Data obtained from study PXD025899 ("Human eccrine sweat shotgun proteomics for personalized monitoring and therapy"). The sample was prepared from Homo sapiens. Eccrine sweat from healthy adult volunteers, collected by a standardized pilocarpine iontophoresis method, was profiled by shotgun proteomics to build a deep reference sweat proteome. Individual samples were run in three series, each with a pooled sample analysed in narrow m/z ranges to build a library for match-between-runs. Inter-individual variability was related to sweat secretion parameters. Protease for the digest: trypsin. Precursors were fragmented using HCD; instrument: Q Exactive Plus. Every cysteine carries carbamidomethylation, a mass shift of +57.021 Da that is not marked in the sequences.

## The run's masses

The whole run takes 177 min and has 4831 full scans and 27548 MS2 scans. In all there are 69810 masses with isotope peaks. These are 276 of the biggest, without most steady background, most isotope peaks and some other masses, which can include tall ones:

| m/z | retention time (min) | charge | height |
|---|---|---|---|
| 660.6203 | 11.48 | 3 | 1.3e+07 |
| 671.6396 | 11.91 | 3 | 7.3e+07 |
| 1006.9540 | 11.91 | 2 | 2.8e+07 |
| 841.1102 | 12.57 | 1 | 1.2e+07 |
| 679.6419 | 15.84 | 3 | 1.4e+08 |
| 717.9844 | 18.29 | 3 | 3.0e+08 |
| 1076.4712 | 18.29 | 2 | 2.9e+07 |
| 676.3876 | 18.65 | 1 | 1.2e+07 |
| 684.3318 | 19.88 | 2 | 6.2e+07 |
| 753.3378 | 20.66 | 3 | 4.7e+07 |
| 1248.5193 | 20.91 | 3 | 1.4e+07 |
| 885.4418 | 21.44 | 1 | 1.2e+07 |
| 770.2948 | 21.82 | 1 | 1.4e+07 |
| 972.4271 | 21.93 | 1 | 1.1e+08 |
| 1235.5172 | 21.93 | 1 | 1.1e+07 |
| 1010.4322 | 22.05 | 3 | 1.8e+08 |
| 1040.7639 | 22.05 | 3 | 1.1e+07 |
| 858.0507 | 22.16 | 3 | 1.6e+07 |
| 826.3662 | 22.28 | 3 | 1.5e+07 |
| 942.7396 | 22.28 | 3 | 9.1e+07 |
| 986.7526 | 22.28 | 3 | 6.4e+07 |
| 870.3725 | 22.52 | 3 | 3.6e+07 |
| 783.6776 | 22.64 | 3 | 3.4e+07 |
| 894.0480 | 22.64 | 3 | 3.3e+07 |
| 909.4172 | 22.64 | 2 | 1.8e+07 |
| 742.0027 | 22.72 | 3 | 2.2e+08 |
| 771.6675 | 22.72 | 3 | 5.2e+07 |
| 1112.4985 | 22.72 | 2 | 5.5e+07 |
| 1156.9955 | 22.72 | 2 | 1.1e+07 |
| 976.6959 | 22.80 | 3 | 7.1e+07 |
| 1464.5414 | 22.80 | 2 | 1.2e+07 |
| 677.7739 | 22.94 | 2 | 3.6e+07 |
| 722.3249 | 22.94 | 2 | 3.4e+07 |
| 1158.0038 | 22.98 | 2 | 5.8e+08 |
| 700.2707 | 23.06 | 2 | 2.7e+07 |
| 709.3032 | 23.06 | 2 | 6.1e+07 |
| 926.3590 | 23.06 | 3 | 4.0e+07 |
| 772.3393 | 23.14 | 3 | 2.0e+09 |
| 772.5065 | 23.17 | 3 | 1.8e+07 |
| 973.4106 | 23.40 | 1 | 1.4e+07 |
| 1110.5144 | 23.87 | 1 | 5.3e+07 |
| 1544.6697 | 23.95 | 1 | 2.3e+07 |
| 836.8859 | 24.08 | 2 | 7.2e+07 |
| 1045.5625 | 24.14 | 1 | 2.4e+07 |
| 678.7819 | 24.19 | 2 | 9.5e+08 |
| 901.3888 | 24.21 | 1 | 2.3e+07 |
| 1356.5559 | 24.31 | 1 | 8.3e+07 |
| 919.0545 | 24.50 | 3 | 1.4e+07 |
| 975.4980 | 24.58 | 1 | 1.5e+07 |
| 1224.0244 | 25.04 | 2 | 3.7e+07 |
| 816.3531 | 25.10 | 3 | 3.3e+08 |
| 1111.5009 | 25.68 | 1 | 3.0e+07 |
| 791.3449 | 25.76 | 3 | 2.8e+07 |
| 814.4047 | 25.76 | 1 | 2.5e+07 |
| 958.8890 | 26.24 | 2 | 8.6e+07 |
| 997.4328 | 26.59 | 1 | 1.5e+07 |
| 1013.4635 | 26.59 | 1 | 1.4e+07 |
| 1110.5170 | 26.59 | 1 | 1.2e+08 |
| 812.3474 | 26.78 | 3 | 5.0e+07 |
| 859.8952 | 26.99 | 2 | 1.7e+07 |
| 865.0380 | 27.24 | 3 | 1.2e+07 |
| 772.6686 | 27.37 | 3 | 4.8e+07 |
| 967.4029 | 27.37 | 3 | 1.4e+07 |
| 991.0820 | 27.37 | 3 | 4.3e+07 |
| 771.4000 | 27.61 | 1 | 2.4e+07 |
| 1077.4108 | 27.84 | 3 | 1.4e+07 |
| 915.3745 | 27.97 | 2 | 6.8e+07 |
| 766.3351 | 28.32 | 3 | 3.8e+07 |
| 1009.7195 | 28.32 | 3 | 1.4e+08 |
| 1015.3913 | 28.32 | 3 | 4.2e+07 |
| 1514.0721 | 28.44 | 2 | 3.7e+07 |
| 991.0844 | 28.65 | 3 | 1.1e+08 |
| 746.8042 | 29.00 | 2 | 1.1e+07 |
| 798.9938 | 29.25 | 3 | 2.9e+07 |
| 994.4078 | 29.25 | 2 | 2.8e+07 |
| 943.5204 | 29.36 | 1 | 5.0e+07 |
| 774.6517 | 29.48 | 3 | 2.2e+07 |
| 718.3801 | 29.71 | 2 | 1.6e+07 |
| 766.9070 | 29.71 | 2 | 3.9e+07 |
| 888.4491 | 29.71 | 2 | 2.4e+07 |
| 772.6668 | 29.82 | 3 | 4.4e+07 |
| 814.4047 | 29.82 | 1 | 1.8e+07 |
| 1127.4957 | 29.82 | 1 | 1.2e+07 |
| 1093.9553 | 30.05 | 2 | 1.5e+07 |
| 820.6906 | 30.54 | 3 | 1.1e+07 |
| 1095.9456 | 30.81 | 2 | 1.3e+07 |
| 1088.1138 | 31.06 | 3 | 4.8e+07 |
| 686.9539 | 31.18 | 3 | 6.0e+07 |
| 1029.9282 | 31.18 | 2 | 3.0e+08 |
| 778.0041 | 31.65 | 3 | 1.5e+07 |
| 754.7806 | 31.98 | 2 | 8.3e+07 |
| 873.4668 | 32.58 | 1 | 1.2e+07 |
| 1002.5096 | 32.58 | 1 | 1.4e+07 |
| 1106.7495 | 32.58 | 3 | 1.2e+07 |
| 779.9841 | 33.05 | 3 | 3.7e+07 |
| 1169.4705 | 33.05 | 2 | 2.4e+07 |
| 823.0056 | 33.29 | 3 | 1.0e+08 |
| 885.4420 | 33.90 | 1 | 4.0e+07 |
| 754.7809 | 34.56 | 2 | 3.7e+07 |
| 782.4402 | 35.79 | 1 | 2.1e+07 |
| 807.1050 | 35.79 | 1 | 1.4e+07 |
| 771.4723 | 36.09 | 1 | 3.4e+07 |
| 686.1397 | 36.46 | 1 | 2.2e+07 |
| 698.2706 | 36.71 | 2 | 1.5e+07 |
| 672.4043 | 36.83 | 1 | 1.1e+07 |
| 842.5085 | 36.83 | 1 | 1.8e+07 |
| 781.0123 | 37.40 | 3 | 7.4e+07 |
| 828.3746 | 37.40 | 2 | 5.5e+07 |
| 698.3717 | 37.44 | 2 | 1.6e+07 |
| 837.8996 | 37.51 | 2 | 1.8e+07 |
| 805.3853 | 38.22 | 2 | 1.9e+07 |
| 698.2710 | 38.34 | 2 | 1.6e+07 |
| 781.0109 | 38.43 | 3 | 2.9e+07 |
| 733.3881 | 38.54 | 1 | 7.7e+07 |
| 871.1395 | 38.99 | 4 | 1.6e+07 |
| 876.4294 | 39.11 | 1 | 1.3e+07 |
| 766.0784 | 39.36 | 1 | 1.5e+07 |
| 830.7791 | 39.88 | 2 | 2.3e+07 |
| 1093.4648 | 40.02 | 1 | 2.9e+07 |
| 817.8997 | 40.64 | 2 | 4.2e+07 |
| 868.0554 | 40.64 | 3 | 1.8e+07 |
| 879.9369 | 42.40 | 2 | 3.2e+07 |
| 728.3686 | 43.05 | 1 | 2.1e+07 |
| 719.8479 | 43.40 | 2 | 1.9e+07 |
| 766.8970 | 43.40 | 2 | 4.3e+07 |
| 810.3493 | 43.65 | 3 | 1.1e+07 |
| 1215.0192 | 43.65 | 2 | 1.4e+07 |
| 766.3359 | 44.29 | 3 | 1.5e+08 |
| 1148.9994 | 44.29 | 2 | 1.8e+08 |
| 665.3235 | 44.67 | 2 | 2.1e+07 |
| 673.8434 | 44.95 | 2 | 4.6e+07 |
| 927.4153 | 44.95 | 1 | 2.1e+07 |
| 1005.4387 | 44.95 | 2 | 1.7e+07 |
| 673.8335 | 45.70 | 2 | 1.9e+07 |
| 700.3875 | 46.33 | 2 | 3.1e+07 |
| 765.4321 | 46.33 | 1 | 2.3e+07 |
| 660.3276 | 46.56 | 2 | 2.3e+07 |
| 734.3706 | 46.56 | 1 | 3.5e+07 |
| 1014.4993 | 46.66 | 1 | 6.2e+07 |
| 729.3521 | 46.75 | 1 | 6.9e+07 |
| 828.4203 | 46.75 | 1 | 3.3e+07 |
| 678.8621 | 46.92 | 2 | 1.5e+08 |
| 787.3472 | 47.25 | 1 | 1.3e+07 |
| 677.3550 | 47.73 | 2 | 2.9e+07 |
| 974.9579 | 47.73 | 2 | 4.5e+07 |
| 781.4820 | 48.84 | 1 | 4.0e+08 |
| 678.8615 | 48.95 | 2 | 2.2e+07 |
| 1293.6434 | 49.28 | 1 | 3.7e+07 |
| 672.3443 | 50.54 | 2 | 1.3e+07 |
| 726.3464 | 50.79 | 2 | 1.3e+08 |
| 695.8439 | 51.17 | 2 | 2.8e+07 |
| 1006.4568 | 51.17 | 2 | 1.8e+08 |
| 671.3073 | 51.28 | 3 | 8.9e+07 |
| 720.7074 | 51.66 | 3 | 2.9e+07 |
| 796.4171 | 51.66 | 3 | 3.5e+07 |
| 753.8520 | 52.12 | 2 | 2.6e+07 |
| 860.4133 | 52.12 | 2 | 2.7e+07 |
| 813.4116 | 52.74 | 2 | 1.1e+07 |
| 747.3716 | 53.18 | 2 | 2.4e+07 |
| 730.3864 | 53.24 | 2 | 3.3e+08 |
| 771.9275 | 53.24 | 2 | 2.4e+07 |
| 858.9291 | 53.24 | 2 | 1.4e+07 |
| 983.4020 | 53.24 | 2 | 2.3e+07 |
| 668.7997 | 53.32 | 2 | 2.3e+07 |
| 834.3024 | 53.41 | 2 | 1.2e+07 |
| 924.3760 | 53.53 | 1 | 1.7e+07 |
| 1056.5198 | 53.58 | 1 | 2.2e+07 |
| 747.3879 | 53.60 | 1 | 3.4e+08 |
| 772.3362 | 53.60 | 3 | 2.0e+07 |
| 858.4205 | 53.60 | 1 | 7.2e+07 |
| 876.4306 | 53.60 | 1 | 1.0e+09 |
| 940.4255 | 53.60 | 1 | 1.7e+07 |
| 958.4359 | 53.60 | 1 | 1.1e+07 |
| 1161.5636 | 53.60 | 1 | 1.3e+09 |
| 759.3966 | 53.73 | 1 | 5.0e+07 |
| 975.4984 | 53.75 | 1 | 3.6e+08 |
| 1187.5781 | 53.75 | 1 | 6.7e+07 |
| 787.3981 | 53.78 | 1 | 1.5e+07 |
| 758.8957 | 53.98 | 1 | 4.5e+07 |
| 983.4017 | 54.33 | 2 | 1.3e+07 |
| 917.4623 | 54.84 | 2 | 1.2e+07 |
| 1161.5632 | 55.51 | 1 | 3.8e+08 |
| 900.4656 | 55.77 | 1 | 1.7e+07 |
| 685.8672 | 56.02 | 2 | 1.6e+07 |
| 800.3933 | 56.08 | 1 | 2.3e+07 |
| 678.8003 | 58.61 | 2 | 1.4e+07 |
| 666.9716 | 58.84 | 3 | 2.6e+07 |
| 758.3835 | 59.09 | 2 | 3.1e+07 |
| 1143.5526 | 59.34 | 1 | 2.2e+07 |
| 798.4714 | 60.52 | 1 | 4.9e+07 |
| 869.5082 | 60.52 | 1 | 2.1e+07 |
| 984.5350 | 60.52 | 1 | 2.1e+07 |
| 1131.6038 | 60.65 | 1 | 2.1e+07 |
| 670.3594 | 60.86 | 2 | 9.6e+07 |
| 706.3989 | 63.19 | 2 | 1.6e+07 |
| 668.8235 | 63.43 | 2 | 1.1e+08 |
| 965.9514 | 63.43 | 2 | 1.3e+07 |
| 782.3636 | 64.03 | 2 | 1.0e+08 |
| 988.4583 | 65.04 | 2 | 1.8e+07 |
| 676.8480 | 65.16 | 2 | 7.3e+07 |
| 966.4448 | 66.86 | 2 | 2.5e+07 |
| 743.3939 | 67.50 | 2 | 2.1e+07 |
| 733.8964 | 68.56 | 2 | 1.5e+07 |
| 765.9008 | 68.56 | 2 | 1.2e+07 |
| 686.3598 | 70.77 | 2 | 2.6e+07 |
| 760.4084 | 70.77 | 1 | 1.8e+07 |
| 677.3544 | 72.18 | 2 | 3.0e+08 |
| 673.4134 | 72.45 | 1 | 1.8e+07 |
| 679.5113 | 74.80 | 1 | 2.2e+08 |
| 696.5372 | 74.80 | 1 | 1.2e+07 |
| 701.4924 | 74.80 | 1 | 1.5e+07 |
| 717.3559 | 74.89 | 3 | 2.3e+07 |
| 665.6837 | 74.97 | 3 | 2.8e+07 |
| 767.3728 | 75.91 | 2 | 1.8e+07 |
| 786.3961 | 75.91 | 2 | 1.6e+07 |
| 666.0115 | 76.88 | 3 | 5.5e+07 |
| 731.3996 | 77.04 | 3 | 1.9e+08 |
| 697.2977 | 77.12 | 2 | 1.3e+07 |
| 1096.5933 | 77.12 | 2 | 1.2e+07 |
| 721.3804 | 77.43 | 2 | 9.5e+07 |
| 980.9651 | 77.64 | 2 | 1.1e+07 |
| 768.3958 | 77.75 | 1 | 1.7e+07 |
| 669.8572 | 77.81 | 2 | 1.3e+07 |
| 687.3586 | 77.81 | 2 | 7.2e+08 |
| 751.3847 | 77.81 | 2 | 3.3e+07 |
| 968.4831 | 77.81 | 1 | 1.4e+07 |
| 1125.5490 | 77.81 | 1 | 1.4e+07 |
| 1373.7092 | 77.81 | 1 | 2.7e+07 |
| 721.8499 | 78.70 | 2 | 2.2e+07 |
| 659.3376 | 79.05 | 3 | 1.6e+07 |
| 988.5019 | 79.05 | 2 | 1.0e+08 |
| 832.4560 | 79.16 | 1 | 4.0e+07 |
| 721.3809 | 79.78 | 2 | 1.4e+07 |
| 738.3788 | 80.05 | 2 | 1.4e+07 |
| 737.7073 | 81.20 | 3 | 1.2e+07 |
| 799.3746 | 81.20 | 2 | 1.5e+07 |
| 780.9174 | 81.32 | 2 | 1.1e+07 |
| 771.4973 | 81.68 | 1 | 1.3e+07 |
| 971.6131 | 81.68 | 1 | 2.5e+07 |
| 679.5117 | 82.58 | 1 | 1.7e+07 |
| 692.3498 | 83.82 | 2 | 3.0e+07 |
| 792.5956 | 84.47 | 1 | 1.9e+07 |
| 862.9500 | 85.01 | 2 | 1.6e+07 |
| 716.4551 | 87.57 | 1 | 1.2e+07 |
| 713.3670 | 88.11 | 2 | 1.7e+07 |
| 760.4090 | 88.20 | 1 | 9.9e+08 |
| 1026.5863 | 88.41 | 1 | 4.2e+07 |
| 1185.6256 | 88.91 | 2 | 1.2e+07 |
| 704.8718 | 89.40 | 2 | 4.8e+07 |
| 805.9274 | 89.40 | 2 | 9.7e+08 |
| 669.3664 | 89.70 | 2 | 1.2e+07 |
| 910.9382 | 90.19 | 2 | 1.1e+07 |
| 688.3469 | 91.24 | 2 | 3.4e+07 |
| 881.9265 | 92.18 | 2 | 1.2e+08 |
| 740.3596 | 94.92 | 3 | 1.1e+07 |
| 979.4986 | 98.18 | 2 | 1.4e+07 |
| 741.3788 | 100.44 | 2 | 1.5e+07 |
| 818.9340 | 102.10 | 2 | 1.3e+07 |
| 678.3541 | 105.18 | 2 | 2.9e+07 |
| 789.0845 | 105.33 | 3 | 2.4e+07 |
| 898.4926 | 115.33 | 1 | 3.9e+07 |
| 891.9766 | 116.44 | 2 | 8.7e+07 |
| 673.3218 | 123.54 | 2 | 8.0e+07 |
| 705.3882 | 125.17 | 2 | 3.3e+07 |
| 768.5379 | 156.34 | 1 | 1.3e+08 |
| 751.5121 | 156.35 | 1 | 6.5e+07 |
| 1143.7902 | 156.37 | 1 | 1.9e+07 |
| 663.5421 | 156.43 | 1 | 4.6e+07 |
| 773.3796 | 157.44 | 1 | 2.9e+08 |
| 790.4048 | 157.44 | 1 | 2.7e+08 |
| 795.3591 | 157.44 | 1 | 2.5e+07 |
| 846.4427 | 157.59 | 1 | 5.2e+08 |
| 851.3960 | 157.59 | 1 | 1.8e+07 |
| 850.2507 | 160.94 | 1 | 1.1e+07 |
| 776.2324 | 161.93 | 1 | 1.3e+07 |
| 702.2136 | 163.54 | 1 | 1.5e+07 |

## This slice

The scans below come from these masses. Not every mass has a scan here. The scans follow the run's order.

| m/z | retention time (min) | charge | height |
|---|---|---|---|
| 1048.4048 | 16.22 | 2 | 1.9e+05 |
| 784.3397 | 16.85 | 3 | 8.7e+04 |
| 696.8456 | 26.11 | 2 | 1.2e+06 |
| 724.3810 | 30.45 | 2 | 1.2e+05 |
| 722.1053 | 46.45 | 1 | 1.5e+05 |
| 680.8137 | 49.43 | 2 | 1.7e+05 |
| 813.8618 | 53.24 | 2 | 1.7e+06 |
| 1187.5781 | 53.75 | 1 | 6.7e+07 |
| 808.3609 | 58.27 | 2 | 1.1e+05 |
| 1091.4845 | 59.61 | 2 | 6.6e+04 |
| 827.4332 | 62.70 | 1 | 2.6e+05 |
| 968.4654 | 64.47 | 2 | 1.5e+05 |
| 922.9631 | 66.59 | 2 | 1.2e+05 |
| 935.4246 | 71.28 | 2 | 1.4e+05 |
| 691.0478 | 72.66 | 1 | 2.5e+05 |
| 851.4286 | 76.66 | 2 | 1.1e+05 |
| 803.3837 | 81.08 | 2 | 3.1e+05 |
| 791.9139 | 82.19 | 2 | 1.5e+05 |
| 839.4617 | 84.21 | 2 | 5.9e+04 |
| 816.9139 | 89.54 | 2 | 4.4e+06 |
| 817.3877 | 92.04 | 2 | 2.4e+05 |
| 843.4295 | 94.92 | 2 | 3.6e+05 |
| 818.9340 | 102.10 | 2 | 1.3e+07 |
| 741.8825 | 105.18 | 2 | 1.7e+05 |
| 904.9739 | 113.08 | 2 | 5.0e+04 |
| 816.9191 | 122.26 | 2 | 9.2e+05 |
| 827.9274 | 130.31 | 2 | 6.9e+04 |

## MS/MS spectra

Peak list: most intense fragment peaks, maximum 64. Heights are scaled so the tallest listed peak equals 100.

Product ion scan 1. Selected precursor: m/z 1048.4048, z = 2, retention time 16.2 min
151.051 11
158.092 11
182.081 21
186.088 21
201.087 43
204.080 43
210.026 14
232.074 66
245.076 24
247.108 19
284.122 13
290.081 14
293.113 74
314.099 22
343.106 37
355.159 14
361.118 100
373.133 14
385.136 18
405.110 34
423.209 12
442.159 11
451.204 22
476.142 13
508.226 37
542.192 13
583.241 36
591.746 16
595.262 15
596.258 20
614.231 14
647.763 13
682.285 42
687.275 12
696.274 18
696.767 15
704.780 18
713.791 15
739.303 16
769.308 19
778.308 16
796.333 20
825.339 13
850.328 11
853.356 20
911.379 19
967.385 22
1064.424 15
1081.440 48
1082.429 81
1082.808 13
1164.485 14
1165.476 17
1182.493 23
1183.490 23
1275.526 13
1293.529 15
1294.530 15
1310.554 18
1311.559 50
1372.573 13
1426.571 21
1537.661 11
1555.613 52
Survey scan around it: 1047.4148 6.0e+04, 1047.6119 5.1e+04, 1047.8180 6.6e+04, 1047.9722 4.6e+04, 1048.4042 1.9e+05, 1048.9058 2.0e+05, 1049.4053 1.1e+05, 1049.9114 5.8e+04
What each peak is: 158.092 (a(2)), 182.081 (y(1)), 186.088 (b(2)), 293.113 (y(2)-18), 343.106 (int. ECA-18), 361.118 (int. ECA), 373.133 (int. QDE), 405.110 (int. DEC), 423.209 (a(5)), 451.204 (b(5)), 476.142 (int. DECA), 508.226 (b(6)), 542.192 (y(4)), 583.241 (b(15)-17^2), 591.746 (b(15)^2), 595.262 (b(7)), 682.285 (b(8)), 704.780 (b(17)-17^2), 739.303 (b(9)), 769.308 (b(18)-17^2), 796.333 (b(10)), 853.356 (b(11)), 967.385 (b(13)), 1064.424 (b(14)-17), 1081.440 (b(14)), 1164.485 (b(15)-18), 1165.476 (b(15)-17), 1182.493 (b(15)), 1183.490 (b(15) isotope), 1293.529 (b(16)-17), 1294.530 (b(16)-17 isotope), 1310.554 (b(16))
Candidate: NAAGHGSSGGGGGNTQDECAEY, 0.99

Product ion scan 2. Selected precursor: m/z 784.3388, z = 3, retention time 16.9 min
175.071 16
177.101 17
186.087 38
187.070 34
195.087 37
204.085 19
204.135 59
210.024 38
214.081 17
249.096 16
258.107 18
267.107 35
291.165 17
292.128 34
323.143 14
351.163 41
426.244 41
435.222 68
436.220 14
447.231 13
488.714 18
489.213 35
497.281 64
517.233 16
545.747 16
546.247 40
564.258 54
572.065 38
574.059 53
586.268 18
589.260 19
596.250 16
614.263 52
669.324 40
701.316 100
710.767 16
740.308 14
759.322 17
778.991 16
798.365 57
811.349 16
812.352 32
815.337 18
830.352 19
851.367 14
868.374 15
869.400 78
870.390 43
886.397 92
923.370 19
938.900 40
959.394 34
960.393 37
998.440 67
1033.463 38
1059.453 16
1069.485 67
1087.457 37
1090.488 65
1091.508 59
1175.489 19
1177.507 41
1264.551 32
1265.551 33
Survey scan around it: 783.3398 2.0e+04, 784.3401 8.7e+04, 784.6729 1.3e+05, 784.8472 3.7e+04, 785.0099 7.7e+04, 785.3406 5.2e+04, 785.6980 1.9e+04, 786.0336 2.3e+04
What each peak is: 175.071 (int. SS), 186.087 (int. GQ), 195.087 (int. HG), 204.135 (y(2)), 249.096 (int. HE-18), 267.107 (int. HE), 291.165 (y(3)), 292.128 (b(3)), 323.143 (int. GQH), 351.163 (y(7)^2), 435.222 (y(5)), 517.233 (y(10)^2), 545.747 (y(11)^2), 546.247 (y(6)-18), 564.258 (y(6)), 586.268 (a(6)), 589.260 (y(12)^2), 596.250 (b(6)-18), 614.263 (b(6)), 701.316 (y(7)), 740.308 (b(8)-18), 812.352 (y(8)-17), 815.337 (b(9)), 868.374 (y(9)-18), 886.397 (y(9)), 959.394 (b(11)), 960.393 (b(11) isotope), 1033.463 (y(10)), 1059.453 (a(12)), 1087.457 (b(12)), 1090.488 (y(11)), 1177.507 (y(12)), 1264.551 (y(13)), 1265.551 (y(13) isotope)
Candidate: SGFGQHGSGSGQSSGFGQHESGSGK, 0.99

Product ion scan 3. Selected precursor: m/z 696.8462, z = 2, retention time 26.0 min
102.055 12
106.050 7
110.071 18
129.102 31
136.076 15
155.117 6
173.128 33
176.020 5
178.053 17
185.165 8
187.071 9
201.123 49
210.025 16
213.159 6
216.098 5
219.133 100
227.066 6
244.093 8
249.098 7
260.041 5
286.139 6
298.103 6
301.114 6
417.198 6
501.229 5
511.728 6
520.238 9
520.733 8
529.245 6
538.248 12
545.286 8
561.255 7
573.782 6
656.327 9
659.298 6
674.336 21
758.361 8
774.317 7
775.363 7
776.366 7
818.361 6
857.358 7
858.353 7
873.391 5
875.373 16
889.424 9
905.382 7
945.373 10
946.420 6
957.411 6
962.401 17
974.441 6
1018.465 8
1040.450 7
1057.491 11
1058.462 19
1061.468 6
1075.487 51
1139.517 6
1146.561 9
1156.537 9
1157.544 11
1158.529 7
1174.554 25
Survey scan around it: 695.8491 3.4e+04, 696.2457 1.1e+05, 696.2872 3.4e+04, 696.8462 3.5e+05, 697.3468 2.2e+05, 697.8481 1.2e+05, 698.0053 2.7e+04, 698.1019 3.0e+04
What each peak is: 102.055 (imm(E)), 106.050 (y(1)), 173.128 (a(2)), 185.165 (int. VL-28), 187.071 (int. EG), 201.123 (b(2)), 213.159 (int. VL), 216.098 (int. TN), 219.133 (y(2)), 244.093 (int. NE), 286.139 (int. EGV), 301.114 (int. NEG), 417.198 (b(4)), 529.245 (b(10)-18^2), 538.248 (b(10)^2), 545.286 (b(5)), 656.327 (b(6)-18), 674.336 (b(6)), 758.361 (b(7)-17), 889.424 (b(8)), 1018.465 (b(9)), 1058.462 (b(10)-17), 1075.487 (b(10)), 1146.561 (a(11)), 1156.537 (b(11)-18), 1157.544 (b(11)-18 isotope), 1174.554 (b(11))
Candidate: ISTDKETNEGVLS, 0.99

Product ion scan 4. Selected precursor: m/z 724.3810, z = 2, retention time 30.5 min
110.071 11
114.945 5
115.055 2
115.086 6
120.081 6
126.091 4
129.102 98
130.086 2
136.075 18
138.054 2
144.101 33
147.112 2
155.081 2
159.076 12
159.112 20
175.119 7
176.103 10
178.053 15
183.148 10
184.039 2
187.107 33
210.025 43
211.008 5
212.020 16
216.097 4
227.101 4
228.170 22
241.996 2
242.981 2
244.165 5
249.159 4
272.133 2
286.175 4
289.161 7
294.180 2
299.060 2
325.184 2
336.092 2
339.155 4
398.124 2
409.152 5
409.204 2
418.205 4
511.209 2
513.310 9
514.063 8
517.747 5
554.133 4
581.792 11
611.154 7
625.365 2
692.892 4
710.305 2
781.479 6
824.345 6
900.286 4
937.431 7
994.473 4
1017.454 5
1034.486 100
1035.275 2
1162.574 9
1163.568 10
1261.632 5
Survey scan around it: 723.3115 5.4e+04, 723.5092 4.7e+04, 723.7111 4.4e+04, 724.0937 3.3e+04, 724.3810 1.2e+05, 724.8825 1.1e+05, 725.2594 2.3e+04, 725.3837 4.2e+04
What each peak is: 136.075 (imm(Y)), 159.112 (a(2)), 175.119 (y(1)), 187.107 (b(2)), 272.133 (y(2)-17), 286.175 (b(3)), 289.161 (y(2)), 325.184 (int. PLN), 418.205 (y(3)), 517.747 (y(8)^2), 581.792 (y(9)^2), 710.305 (y(5)), 824.345 (y(6)), 937.431 (y(7)), 1017.454 (y(8)-17), 1034.486 (y(8)), 1162.574 (y(9)), 1163.568 (y(9) isotope), 1261.632 (y(10))
Candidate: SVVKPLNYEENR, 0.99

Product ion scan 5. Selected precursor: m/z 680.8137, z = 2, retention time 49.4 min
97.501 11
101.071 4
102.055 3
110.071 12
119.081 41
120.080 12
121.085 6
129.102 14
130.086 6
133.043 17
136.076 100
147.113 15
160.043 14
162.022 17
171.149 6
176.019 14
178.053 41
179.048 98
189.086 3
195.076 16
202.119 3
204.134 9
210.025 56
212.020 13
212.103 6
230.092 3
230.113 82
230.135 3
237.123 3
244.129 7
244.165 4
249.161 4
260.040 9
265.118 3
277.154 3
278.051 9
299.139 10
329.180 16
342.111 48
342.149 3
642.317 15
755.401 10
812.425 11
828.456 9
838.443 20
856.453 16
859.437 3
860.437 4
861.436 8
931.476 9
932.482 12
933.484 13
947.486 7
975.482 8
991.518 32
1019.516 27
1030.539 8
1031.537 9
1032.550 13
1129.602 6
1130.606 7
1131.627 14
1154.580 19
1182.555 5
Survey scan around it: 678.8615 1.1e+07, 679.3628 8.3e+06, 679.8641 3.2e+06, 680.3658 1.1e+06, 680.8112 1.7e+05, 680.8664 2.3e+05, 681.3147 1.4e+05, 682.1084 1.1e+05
What each peak is: 102.055 (imm(E)), 133.043 (imm(C(cam))), 136.076 (imm(Y)), 179.048 (y(1)), 342.111 (y(2)), 642.317 (b(5)), 755.401 (b(6)), 828.456 (a(7)), 838.443 (b(7)-18), 856.453 (b(7)), 991.518 (a(8)), 1019.516 (b(8))
Candidate: LRENELTYYC, 0.99

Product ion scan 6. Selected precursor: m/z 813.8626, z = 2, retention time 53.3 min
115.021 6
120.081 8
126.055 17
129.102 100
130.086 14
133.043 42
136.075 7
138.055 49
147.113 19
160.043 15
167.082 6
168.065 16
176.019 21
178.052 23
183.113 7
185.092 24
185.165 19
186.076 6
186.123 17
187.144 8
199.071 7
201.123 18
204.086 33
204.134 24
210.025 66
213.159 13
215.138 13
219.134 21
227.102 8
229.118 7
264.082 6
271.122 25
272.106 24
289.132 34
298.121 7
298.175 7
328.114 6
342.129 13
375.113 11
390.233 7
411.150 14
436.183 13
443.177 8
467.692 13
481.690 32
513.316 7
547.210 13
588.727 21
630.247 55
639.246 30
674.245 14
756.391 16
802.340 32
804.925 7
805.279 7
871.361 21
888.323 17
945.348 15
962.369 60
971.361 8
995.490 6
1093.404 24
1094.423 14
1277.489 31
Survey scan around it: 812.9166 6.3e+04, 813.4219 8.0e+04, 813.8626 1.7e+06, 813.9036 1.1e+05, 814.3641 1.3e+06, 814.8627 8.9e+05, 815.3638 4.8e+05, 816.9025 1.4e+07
What each peak is: 133.043 (a(1)), 201.123 (y(2)-18), 219.134 (y(2)), 271.122 (b(2)-18), 272.106 (b(2)-17), 289.132 (b(2)), 342.129 (int. PED), 443.177 (int. PEDT), 481.690 (b(8)^2), 547.210 (b(9)^2), 588.727 (b(10)-18^2), 630.247 (b(5)), 639.246 (b(11)-18^2), 674.245 (int. PEDTAC), 802.340 (b(7)), 945.348 (b(8)-17), 962.369 (b(8)), 1093.404 (b(9)), 1277.489 (b(11)-18)
Candidate: CKPEDTACMTTLVT, 0.80; alternatively something unlisted, 0.20

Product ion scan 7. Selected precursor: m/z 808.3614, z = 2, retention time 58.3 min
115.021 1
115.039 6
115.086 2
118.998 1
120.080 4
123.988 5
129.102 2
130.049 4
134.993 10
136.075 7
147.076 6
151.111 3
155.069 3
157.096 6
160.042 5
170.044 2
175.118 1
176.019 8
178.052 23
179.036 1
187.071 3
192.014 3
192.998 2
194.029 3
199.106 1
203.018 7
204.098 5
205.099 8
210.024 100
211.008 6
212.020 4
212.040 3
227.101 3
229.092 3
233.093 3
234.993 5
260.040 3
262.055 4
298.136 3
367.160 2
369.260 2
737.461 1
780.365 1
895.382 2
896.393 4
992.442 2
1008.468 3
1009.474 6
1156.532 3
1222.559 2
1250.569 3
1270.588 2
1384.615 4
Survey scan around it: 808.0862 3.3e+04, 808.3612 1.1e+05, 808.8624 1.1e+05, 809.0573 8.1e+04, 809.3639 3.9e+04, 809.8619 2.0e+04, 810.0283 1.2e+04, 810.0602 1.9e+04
What each peak is: 120.080 (imm(F)), 130.049 (y(1)-17), 136.075 (imm(Y)), 147.076 (y(1)), 187.071 (y(2)-17), 204.098 (y(2)), 205.099 (a(2)), 233.093 (b(2)), 367.160 (y(3)), 780.365 (y(6)), 895.382 (y(7)), 992.442 (b(8)), 1008.468 (y(8))
Candidate: TMNNFLDREQYGQ, 0.95

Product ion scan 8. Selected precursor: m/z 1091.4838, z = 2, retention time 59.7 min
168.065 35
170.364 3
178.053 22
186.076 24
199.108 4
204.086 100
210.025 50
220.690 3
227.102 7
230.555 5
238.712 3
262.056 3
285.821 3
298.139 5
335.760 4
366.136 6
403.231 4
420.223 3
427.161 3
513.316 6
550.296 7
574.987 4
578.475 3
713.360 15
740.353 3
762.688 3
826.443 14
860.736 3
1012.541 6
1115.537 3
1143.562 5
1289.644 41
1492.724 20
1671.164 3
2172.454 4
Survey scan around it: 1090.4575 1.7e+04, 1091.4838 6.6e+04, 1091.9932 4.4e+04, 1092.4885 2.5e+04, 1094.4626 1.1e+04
What each peak is: 168.065 (HexNAc-2H2O), 186.076 (HexNAc-H2O), 204.086 (HexNAc), 366.136 (HexHexNAc), 403.231 (y(3)), 550.296 (y(4)), 713.360 (y(5)), 740.353 (b(6)), 826.443 (y(6)), 1012.541 (y(8)), 1289.644 (Y0), 1492.724 (Y1)
Candidate: N(HexNAc2Hex3)YSVLYFQQK, 0.90

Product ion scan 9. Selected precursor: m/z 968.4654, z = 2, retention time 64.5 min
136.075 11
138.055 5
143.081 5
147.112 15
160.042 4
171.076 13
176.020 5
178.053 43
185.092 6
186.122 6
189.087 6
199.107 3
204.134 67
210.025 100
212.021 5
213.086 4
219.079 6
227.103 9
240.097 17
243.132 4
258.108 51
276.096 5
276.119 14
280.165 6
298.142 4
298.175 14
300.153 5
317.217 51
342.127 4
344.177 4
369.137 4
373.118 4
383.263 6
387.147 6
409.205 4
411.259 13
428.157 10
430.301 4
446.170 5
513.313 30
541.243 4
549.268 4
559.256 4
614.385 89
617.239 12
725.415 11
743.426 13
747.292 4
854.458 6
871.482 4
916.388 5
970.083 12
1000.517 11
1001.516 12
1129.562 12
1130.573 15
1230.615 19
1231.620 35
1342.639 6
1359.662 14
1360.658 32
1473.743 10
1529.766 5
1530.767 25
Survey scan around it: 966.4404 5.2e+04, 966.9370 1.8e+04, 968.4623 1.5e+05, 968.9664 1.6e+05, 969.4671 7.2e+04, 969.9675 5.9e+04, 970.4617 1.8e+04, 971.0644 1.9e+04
What each peak is: 147.112 (y(1)), 171.076 (b(2)-18), 185.092 (int. PS), 186.122 (y(2)-18), 189.087 (b(2)), 199.107 (int. EP-28), 204.134 (y(2)), 219.079 (int. SM), 227.103 (int. EP), 243.132 (int. LE), 258.108 (b(3)-18), 276.119 (b(3)), 280.165 (int. PSI-18), 298.175 (int. PSI), 300.153 (int. GLE), 317.217 (y(3)), 344.177 (int. LET), 369.137 (int. EEQ-18), 387.147 (int. EEQ), 411.259 (int. PSII), 430.301 (y(4)), 446.170 (b(5)-18), 559.256 (b(6)-18), 614.385 (y(6)), 725.415 (y(7)-18), 743.426 (y(7)), 854.458 (y(8)-17), 871.482 (y(8)), 1000.517 (y(9)), 1001.516 (y(9) isotope), 1129.562 (y(10)), 1130.573 (y(10) isotope), 1230.615 (y(11)), 1342.639 (y(12)-17), 1359.662 (y(12)), 1529.766 (y(14))
Candidate: TSSMGLETEEQEPSIIGK, 0.99

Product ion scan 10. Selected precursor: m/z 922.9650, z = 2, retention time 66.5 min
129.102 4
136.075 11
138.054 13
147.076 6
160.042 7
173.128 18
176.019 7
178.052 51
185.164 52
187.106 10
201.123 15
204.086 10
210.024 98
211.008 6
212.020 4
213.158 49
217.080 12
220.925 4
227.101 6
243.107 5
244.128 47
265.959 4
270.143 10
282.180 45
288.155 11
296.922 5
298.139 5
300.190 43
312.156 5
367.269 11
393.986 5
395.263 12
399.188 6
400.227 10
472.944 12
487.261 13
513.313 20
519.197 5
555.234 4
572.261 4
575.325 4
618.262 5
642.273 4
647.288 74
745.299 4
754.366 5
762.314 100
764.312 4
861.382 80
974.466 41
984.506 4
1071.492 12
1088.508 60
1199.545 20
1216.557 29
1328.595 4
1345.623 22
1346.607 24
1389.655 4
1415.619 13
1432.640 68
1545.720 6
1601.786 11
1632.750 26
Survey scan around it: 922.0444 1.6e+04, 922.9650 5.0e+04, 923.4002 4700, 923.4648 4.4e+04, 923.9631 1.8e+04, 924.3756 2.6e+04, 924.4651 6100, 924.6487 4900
What each peak is: 147.076 (y(1)), 173.128 (int. SL-28), 185.164 (a(2)), 187.106 (int. VS), 201.123 (int. SL), 213.158 (b(2)), 217.080 (int. SE), 227.101 (y(2)-17), 243.107 (int. QN), 244.128 (y(2)), 270.143 (int. SLS-18), 282.180 (b(3)-18), 288.155 (int. SLS), 300.190 (b(3)), 395.263 (b(4)-18), 400.227 (y(3)), 487.261 (y(4)), 519.197 (int. DCSR), 647.288 (y(5)), 762.314 (y(6)), 861.382 (y(7)), 974.466 (y(8)), 1088.508 (y(9)), 1199.545 (y(10)-17), 1216.557 (y(10)), 1415.619 (y(12)-17), 1432.640 (y(12)), 1545.720 (y(13)), 1601.786 (b(14)), 1632.750 (y(14))
Candidate: LVSLSEQNLVDCSRPQ, 0.99

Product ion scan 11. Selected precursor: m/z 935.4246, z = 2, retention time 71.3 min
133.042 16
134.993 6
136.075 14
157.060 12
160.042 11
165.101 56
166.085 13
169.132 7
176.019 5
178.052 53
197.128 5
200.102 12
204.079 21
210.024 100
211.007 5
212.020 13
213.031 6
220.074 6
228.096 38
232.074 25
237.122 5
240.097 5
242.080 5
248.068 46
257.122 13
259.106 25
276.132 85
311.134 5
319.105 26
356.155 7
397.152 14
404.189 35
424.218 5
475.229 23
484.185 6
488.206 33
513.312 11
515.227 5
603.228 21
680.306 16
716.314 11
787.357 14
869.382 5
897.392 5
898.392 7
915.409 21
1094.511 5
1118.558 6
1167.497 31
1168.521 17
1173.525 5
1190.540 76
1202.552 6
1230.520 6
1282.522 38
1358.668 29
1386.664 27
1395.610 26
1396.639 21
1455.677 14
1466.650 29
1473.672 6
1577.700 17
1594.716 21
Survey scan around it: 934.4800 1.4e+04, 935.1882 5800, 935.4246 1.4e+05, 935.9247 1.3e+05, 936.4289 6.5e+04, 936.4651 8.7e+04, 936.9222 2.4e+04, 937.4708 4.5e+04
What each peak is: 133.042 (imm(C(cam))), 166.085 (y(1)), 169.132 (int. PV-28), 197.128 (int. PV), 200.102 (int. QA), 204.079 (int. CA-28), 220.074 (int. SC-28), 232.074 (int. CA), 237.122 (y(2)), 248.068 (int. SC), 257.122 (int. QQ), 259.106 (b(2)-17), 276.132 (b(2)), 319.105 (int. SCA), 397.152 (y(3)), 404.189 (b(3)), 475.229 (b(4)), 484.185 (y(4)), 488.206 (int. DSRE), 515.227 (int. PVSCA), 680.306 (y(6)), 1167.497 (y(10)), 1173.525 (b(10)-17), 1190.540 (b(10)), 1282.522 (y(11)), 1358.668 (a(12)), 1386.664 (b(12)), 1395.610 (y(12)), 1455.677 (b(13)-18), 1466.650 (y(13)), 1473.672 (b(13)), 1577.700 (y(14)-17), 1594.716 (y(14))
Candidate: FQQAIDSREDPVSCAF, 0.99

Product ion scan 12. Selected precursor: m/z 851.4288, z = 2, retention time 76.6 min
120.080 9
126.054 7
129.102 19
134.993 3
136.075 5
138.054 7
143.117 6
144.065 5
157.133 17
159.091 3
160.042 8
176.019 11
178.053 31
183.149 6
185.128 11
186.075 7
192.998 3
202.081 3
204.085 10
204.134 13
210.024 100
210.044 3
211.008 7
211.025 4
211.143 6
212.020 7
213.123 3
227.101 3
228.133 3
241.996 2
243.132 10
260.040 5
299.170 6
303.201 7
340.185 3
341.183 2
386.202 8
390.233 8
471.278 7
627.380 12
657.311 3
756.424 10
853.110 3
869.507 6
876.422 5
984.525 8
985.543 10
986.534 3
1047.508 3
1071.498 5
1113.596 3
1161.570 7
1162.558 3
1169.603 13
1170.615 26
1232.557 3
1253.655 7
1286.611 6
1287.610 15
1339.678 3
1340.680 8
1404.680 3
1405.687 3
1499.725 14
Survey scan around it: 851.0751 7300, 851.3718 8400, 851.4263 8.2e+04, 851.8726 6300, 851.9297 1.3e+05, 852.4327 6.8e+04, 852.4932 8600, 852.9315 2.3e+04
What each peak is: 157.133 (a(2)), 185.128 (b(2)), 243.132 (y(2)-18), 299.170 (b(3)), 340.185 (int. PLE), 386.202 (b(4)), 471.278 (y(4)), 627.380 (y(5)), 756.424 (y(6)), 869.507 (y(7)), 984.525 (y(8)), 1169.603 (y(10)), 1339.678 (y(12)-64), 1499.725 (y(13)-18)
Candidate: ALNSM(ox)GQDLERPLEL, 0.99

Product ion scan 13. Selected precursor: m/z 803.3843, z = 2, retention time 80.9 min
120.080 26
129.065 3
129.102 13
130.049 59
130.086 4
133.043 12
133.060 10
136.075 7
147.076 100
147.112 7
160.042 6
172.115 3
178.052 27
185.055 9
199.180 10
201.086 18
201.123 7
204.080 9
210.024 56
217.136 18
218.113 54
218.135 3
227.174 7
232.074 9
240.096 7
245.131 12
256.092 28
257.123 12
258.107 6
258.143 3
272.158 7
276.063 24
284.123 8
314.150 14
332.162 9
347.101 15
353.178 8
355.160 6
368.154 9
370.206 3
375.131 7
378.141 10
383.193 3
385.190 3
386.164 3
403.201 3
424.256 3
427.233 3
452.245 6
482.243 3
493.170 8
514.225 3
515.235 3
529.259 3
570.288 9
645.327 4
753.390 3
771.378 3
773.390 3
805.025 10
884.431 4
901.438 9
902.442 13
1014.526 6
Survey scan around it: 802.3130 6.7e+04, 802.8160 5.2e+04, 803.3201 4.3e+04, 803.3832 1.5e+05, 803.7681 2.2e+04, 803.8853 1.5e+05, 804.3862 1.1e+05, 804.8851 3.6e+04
What each peak is: 129.065 (y(1)-18), 130.049 (y(1)-17), 133.043 (imm(C(cam))), 147.076 (y(1)), 201.086 (y(2)-17), 201.123 (int. LS), 204.080 (int. CA-28), 217.136 (a(2)), 218.113 (y(2)), 232.074 (int. CA), 240.096 (int. EQ-18), 245.131 (b(2)), 257.123 (int. QQ), 258.107 (int. EQ), 272.158 (int. SLA), 276.063 (int. DC), 314.150 (b(3)-18), 332.162 (b(3)), 347.101 (int. DCA), 368.154 (int. EQQ-18), 370.206 (int. QQL), 375.131 (int. VDC), 378.141 (y(3)), 386.164 (int. EQQ), 427.233 (b(4)-18), 493.170 (y(4)), 645.327 (b(6)), 773.390 (b(7)), 901.438 (b(8)), 1014.526 (b(9))
Candidate: MLSLAEQQLVDCAQ, 0.99

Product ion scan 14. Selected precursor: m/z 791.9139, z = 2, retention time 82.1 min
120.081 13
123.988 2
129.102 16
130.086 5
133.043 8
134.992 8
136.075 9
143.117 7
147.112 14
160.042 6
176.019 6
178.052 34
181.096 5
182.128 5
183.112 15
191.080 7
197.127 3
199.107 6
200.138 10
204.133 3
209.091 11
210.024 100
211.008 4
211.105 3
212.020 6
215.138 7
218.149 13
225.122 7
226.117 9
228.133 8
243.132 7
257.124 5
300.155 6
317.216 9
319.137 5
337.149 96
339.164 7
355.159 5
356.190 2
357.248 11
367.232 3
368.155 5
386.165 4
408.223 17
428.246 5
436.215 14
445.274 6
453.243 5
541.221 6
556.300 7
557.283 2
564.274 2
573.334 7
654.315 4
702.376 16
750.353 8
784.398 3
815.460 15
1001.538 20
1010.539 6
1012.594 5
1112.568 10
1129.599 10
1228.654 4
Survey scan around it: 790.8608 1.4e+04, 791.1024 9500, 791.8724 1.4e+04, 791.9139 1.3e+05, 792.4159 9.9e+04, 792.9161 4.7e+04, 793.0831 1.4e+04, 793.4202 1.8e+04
What each peak is: 129.102 (y(1)-18), 130.086 (y(1)-17), 147.112 (y(1)), 199.107 (a(2)), 200.138 (y(2)-18), 209.091 (b(2)-18), 215.138 (int. LE-28), 218.149 (y(2)), 225.122 (int. LE-18), 226.117 (int. PQ), 228.133 (int. QV), 243.132 (int. LE), 257.124 (int. QQ), 317.216 (y(3)), 337.149 (b(3)-18), 355.159 (b(3)), 356.190 (int. QVQ), 368.155 (int. EQQ-18), 386.165 (int. EQQ), 428.246 (y(4)-17), 436.215 (b(4)-18), 445.274 (y(4)), 453.243 (int. PQVQ), 556.300 (y(5)-17), 564.274 (b(5)-18), 573.334 (y(5)), 702.376 (y(6)), 750.353 (b(6)-18), 815.460 (y(7)), 1001.538 (y(8)), 1112.568 (y(9)-17), 1129.599 (y(9)), 1228.654 (y(10))
Candidate: EPQVQWLEQQVAK, 0.99

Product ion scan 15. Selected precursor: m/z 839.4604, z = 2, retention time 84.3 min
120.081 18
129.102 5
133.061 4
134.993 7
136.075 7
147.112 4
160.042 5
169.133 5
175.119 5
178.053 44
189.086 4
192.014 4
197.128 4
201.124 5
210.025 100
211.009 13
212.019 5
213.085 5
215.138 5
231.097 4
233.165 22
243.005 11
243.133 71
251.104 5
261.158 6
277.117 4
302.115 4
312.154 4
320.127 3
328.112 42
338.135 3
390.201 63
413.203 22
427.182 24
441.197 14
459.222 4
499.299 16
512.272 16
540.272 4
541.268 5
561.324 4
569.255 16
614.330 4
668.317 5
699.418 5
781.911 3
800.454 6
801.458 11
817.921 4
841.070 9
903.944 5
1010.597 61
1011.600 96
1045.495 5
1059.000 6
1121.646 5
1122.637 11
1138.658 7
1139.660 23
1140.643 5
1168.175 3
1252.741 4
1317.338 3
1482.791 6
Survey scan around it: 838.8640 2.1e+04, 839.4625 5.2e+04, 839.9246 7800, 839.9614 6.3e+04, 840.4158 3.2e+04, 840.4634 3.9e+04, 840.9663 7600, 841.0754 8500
What each peak is: 169.133 (a(2)), 175.119 (y(1)), 197.128 (b(2)), 312.154 (b(3)), 427.182 (b(4)), 499.299 (y(5)), 512.272 (a(5)), 540.272 (b(5)), 561.324 (y(11)-17^2), 668.317 (b(6)), 699.418 (y(7)), 800.454 (y(8)), 1010.597 (y(10)), 1121.646 (y(11)-17), 1138.658 (y(11))
Candidate: VPDDIQPITSLPGVAR, 0.99

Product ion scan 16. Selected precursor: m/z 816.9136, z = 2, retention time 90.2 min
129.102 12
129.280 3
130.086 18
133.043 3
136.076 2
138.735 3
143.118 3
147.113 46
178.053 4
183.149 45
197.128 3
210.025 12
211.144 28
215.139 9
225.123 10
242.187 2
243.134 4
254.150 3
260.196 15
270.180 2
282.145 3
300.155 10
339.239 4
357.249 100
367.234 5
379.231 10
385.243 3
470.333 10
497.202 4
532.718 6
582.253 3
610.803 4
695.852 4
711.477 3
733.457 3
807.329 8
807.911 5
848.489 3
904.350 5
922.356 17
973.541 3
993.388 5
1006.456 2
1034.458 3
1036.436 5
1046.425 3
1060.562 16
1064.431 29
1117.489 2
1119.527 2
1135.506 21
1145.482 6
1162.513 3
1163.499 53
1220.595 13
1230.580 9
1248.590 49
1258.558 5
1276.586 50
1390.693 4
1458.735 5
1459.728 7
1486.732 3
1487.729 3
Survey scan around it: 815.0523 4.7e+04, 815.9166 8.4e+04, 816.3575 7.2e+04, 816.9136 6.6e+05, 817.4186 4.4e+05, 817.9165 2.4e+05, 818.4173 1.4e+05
What each peak is: 129.102 (y(1)-18), 130.086 (y(1)-17), 133.043 (imm(C(cam))), 147.113 (y(1)), 183.149 (int. IP-28), 211.144 (int. IP), 215.139 (a(2)), 225.123 (b(2)-18), 242.187 (y(2)-18), 243.134 (b(2)), 260.196 (y(2)), 282.145 (b(3)-18), 300.155 (b(3)), 339.239 (y(3)-18), 357.249 (y(3)), 470.333 (y(4)), 610.803 (y(11)^2), 695.852 (y(13)^2), 711.477 (y(7)), 807.329 (b(7)), 807.911 (parent-18^2), 904.350 (b(8)-18), 922.356 (b(8)), 993.388 (b(9)), 1036.436 (a(10)), 1046.425 (b(10)-18), 1060.562 (y(10)), 1064.431 (b(10)), 1135.506 (a(11)), 1145.482 (b(11)-18), 1163.499 (b(11)), 1220.595 (y(11)), 1248.590 (a(12)), 1276.586 (b(12)), 1390.693 (y(13)), 1458.735 (a(14)), 1459.728 (a(14) isotope), 1486.732 (b(14)), 1487.729 (b(14) isotope)
Candidate: ELGICPDDAAVIPIK, carrying a sodium ion in place of a proton (+21.982 Da) at an undetermined site, 0.90

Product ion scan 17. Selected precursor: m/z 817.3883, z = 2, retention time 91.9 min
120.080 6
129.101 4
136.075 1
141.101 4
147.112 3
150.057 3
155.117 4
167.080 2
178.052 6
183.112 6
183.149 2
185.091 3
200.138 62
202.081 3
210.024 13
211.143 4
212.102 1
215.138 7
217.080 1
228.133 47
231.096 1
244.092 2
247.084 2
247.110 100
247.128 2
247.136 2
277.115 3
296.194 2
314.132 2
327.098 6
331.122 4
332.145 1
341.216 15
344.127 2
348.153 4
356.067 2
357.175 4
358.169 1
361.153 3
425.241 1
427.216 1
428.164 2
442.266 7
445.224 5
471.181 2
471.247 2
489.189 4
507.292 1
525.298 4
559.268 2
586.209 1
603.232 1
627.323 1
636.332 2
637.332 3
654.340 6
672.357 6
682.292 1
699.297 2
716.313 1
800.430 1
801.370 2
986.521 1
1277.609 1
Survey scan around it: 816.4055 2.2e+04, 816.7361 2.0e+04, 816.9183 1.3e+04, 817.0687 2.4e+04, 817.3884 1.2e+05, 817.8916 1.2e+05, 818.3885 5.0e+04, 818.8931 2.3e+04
What each peak is: 150.057 (y(1)), 200.138 (a(2)), 202.081 (int. NS), 212.102 (int. NP), 215.138 (int. IT), 217.080 (int. TD), 228.133 (b(2)), 231.096 (int. TE), 247.110 (y(2)), 314.132 (int. TTE-18), 331.122 (int. TDN), 332.145 (int. TTE), 341.216 (b(3)), 344.127 (y(3)-17), 357.175 (int. ELN), 361.153 (y(3)), 425.241 (b(4)-17), 442.266 (b(4)), 445.224 (int. ITTE), 525.298 (b(5)-18), 654.340 (b(6)-18), 672.357 (b(6)), 986.521 (b(9))
Candidate: NIITTELNSATDNPM, 0.99

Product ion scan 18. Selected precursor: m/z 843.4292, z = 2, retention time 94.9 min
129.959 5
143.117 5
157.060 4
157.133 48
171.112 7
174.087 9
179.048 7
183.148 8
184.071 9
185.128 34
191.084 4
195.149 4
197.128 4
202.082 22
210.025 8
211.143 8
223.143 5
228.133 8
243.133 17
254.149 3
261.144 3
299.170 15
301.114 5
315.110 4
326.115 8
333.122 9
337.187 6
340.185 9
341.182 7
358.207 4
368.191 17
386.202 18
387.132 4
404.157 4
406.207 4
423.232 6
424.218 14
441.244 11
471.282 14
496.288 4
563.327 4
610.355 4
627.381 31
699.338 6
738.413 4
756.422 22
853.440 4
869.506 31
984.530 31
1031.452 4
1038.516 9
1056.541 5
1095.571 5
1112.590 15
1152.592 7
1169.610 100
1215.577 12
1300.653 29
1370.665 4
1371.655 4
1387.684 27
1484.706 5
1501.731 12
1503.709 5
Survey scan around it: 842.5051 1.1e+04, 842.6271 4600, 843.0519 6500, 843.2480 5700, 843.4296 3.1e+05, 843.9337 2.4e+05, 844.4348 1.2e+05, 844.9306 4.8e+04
Against scan 12, this peptide measures about 16.00 Da lighter. Shared peaks include scan 12's b(3), b(4), y(4), y(5), y(6), y(7), y(8) and y(10).
What each peak is: 157.133 (a(2)), 174.087 (int. NS-28), 183.148 (int. PL-28), 184.071 (int. NS-18), 185.128 (b(2)), 202.082 (int. NS), 211.143 (int. PL), 228.133 (int. LN), 243.133 (y(2)-18), 261.144 (y(2)), 299.170 (b(3)), 301.114 (int. GQD), 315.110 (int. NSM-18), 333.122 (int. NSM), 340.185 (int. PLE), 358.207 (a(4)), 368.191 (b(4)-18), 386.202 (b(4)), 404.157 (int. SMGQ), 471.282 (y(4)), 496.288 (int. LERP), 610.355 (y(5)-17), 627.381 (y(5)), 738.413 (y(6)-18), 756.422 (y(6)), 869.506 (y(7)), 984.530 (y(8)), 1095.571 (y(9)-17), 1112.590 (y(9)), 1152.592 (y(10)-17), 1169.610 (y(10)), 1215.577 (b(11)), 1300.653 (y(11)), 1370.665 (y(12)-17), 1387.684 (y(12)), 1484.706 (y(13)-17), 1501.731 (y(13))
Candidate: ALNSMGQDLERPLEL, 0.99

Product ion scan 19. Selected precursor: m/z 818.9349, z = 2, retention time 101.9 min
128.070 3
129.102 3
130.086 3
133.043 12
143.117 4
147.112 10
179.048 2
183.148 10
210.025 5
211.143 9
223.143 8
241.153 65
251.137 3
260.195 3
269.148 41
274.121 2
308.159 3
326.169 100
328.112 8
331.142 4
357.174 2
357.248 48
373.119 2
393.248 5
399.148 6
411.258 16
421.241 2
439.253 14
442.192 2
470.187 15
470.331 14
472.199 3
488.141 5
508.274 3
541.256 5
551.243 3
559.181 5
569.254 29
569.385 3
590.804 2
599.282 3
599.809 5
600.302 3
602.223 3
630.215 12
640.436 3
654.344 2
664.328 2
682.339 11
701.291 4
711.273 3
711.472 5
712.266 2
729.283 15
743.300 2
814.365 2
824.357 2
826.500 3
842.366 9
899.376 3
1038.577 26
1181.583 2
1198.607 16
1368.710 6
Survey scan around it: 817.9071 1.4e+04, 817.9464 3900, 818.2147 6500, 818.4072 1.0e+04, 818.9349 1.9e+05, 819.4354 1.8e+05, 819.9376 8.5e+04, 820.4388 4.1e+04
Relative to scan 16, this peptide measures about 4.04 Da heavier. Recurring here: scan 16's y(1), y(2), y(3), y(4) and y(7).
What each peak is: 128.070 (a(1)), 129.102 (y(1)-18), 130.086 (y(1)-17), 133.043 (imm(C(cam))), 147.112 (y(1)), 183.148 (int. IP-28), 211.143 (int. IP), 241.153 (a(2)), 251.137 (b(2)-18), 260.195 (y(2)), 269.148 (b(2)), 274.121 (int. IC), 308.159 (b(3)-18), 326.169 (b(3)), 328.112 (int. PDD), 331.142 (int. GIC), 357.174 (int. DAAV), 357.248 (y(3)), 373.119 (int. CPD), 399.148 (int. PDDA), 411.258 (a(4)), 421.241 (b(4)-18), 439.253 (b(4)), 470.187 (int. PDDAA), 470.331 (y(4)), 488.141 (int. CPDD), 569.254 (int. PDDAAV), 590.804 (y(11)-18^2), 599.282 (b(5)), 599.809 (y(11)^2), 640.436 (y(6)), 711.472 (y(7)), 826.500 (y(8)), 1038.577 (y(10)), 1181.583 (y(11)-17), 1198.607 (y(11)), 1368.710 (y(13))
Candidate: (+26)-ELGICPDDAAVIPIK, 0.90

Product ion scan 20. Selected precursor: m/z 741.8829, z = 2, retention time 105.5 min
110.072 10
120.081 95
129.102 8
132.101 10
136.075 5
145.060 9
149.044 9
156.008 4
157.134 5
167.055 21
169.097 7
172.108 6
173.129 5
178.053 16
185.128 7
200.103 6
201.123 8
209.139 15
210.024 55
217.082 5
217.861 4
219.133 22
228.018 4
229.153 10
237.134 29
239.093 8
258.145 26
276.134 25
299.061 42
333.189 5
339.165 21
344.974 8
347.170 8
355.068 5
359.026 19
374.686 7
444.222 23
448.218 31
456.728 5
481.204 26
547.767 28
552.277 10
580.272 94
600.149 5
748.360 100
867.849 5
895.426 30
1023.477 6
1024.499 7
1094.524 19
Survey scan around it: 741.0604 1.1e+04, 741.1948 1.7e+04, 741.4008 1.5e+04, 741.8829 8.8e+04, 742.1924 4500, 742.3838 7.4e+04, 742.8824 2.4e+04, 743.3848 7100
What each peak is: 110.072 (imm(H)), 120.081 (imm(F)), 132.101 (y(1)), 145.060 (int. GS), 157.134 (int. AL-28), 169.097 (int. PA), 172.108 (int. QA-28), 185.128 (int. AL), 200.103 (int. QA), 201.123 (y(2)-18), 209.139 (a(2)), 219.133 (y(2)), 237.134 (b(2)), 258.145 (y(3)-18), 276.134 (int. FQ), 347.170 (int. AFQ), 374.686 (b(7)^2), 444.222 (int. PAFQ), 448.218 (b(8)^2), 481.204 (b(4)), 547.767 (b(10)^2), 552.277 (a(5)), 580.272 (b(5)), 748.360 (b(7)), 895.426 (b(8)), 1023.477 (b(9)), 1094.524 (b(10))
Candidate: HVEDVPAFQALGSL, 0.99

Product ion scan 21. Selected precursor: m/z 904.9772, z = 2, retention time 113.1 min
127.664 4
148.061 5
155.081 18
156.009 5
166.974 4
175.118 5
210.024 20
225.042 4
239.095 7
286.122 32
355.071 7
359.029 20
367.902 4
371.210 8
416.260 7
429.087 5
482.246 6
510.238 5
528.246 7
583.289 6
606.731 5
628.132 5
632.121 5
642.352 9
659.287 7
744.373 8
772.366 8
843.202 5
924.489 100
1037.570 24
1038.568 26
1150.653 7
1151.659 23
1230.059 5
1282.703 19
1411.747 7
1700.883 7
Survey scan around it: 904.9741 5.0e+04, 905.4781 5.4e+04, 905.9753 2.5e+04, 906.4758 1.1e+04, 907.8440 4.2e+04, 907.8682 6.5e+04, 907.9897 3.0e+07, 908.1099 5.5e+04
What each peak is: 155.081 (b(2)), 175.118 (y(1)), 286.122 (b(3)), 416.260 (y(4)), 510.238 (b(5)-18), 528.246 (b(5)), 642.352 (y(6)), 659.287 (b(6)), 744.373 (a(7)), 772.366 (b(7)), 924.489 (y(9)), 1037.570 (y(10)), 1038.568 (y(10) isotope), 1150.653 (y(11))
Candidate: PGMLEMLLPGQPEAVAR, 0.99

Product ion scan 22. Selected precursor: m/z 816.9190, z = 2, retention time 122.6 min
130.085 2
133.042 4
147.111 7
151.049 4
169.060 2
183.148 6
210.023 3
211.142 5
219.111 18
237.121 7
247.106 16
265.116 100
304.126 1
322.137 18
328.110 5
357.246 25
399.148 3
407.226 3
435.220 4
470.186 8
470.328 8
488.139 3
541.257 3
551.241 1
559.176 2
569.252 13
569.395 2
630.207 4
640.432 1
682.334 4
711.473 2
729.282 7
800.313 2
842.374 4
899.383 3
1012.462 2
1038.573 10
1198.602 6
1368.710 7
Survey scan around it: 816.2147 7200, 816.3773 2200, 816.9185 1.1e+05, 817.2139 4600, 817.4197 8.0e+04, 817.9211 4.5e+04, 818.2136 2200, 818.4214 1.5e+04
Same precursor as scan 16, but 32 min later. A modification may sit on another residue here, which would move the fragments between the two sites. The peaks in common include that scan's y(1), y(3), y(4) and y(7).
What each peak is: 130.085 (y(1)-17), 133.042 (imm(C(cam))), 147.111 (y(1)), 183.148 (int. IP-28), 211.142 (int. IP), 237.121 (a(2)), 247.106 (b(2)-18), 265.116 (b(2)), 304.126 (b(3)-18), 322.137 (b(3)), 328.110 (int. PDD), 357.246 (y(3)), 399.148 (int. PDDA), 435.220 (b(4)), 470.186 (int. PDDAA), 470.328 (y(4)), 488.139 (int. CPDD), 569.252 (int. PDDAAV), 569.395 (y(5)), 640.432 (y(6)), 711.473 (y(7)), 1038.573 (y(10)), 1198.602 (y(11)), 1368.710 (y(13))
Candidate: ELGICPDDAAVIPIK plus a sodium ion in place of a proton (+21.982 Da), site not determined, 0.90

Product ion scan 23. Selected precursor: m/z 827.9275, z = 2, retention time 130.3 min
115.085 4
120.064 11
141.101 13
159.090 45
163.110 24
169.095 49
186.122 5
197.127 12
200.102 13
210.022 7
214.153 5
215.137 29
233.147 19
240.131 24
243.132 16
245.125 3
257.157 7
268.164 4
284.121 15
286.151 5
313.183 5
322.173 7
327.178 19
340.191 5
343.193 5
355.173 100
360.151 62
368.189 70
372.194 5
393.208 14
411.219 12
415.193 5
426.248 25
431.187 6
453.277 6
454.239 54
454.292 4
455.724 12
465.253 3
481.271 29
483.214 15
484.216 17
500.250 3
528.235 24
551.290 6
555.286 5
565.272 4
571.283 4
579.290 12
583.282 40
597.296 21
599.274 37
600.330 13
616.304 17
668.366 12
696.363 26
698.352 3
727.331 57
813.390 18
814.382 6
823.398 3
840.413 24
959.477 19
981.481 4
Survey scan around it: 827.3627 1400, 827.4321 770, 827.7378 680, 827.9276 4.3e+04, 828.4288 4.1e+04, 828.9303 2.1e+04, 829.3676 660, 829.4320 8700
What each peak is: 120.064 (y(1)), 159.090 (imm(W)), 215.137 (a(2)), 233.147 (y(2)), 240.131 (int. PAA), 243.132 (b(2)), 284.121 (int. DPA), 313.183 (int. AQI), 322.173 (b(3)-18), 343.193 (y(3)-18), 355.173 (int. PAW), 360.151 (int. PFD), 368.189 (int. PAAQ), 393.208 (b(4)-18), 411.219 (b(4)), 431.187 (int. FDPA), 454.239 (int. PAWV), 481.271 (int. PAAQI), 551.290 (int. PAWVP), 579.290 (b(5)-18), 597.296 (b(5)), 599.274 (int. PFDPAA), 600.330 (y(6)), 668.366 (a(6)), 696.363 (b(6)), 959.477 (y(9))
Candidate: EIPAWVPFDPAAQIT, 0.99

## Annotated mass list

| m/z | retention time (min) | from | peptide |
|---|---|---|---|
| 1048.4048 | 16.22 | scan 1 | NAAGHGSSGGGGGNTQDECAEY |
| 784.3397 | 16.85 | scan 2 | SGFGQHGSGSGQSSGFGQHESGSGK |
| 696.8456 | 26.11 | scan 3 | ISTDKETNEGVLS |
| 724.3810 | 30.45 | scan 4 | SVVKPLNYEENR |
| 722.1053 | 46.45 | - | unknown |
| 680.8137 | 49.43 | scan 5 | LRENELTYYC |
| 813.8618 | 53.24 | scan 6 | CKPEDTACMTTLVT (uncertain) |
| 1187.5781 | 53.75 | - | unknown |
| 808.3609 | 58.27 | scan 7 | TMNNFLDREQYGQ |
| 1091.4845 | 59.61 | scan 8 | N(HexNAc2Hex3)YSVLYFQQK |
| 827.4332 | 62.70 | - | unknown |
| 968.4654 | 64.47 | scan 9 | TSSMGLETEEQEPSIIGK |
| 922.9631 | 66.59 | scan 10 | LVSLSEQNLVDCSRPQ |
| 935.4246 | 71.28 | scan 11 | FQQAIDSREDPVSCAF |
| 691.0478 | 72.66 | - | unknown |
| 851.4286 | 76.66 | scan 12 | ALNSM(ox)GQDLERPLEL |
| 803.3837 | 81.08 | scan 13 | MLSLAEQQLVDCAQ |
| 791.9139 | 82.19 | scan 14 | EPQVQWLEQQVAK |
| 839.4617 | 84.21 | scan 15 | VPDDIQPITSLPGVAR |
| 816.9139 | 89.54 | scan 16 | ELGICPDDAAVIPIK + a sodium ion in place of a proton (+21.982 Da) (site open) |
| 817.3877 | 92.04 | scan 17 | NIITTELNSATDNPM |
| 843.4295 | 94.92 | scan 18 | ALNSMGQDLERPLEL |
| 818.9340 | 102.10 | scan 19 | (+26)-ELGICPDDAAVIPIK |
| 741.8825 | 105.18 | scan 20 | HVEDVPAFQALGSL |
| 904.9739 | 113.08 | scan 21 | PGMLEMLLPGQPEAVAR |
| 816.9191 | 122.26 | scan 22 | ELGICPDDAAVIPIK plus a sodium ion in place of a proton (+21.982 Da), site not determined |
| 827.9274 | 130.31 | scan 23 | EIPAWVPFDPAAQIT |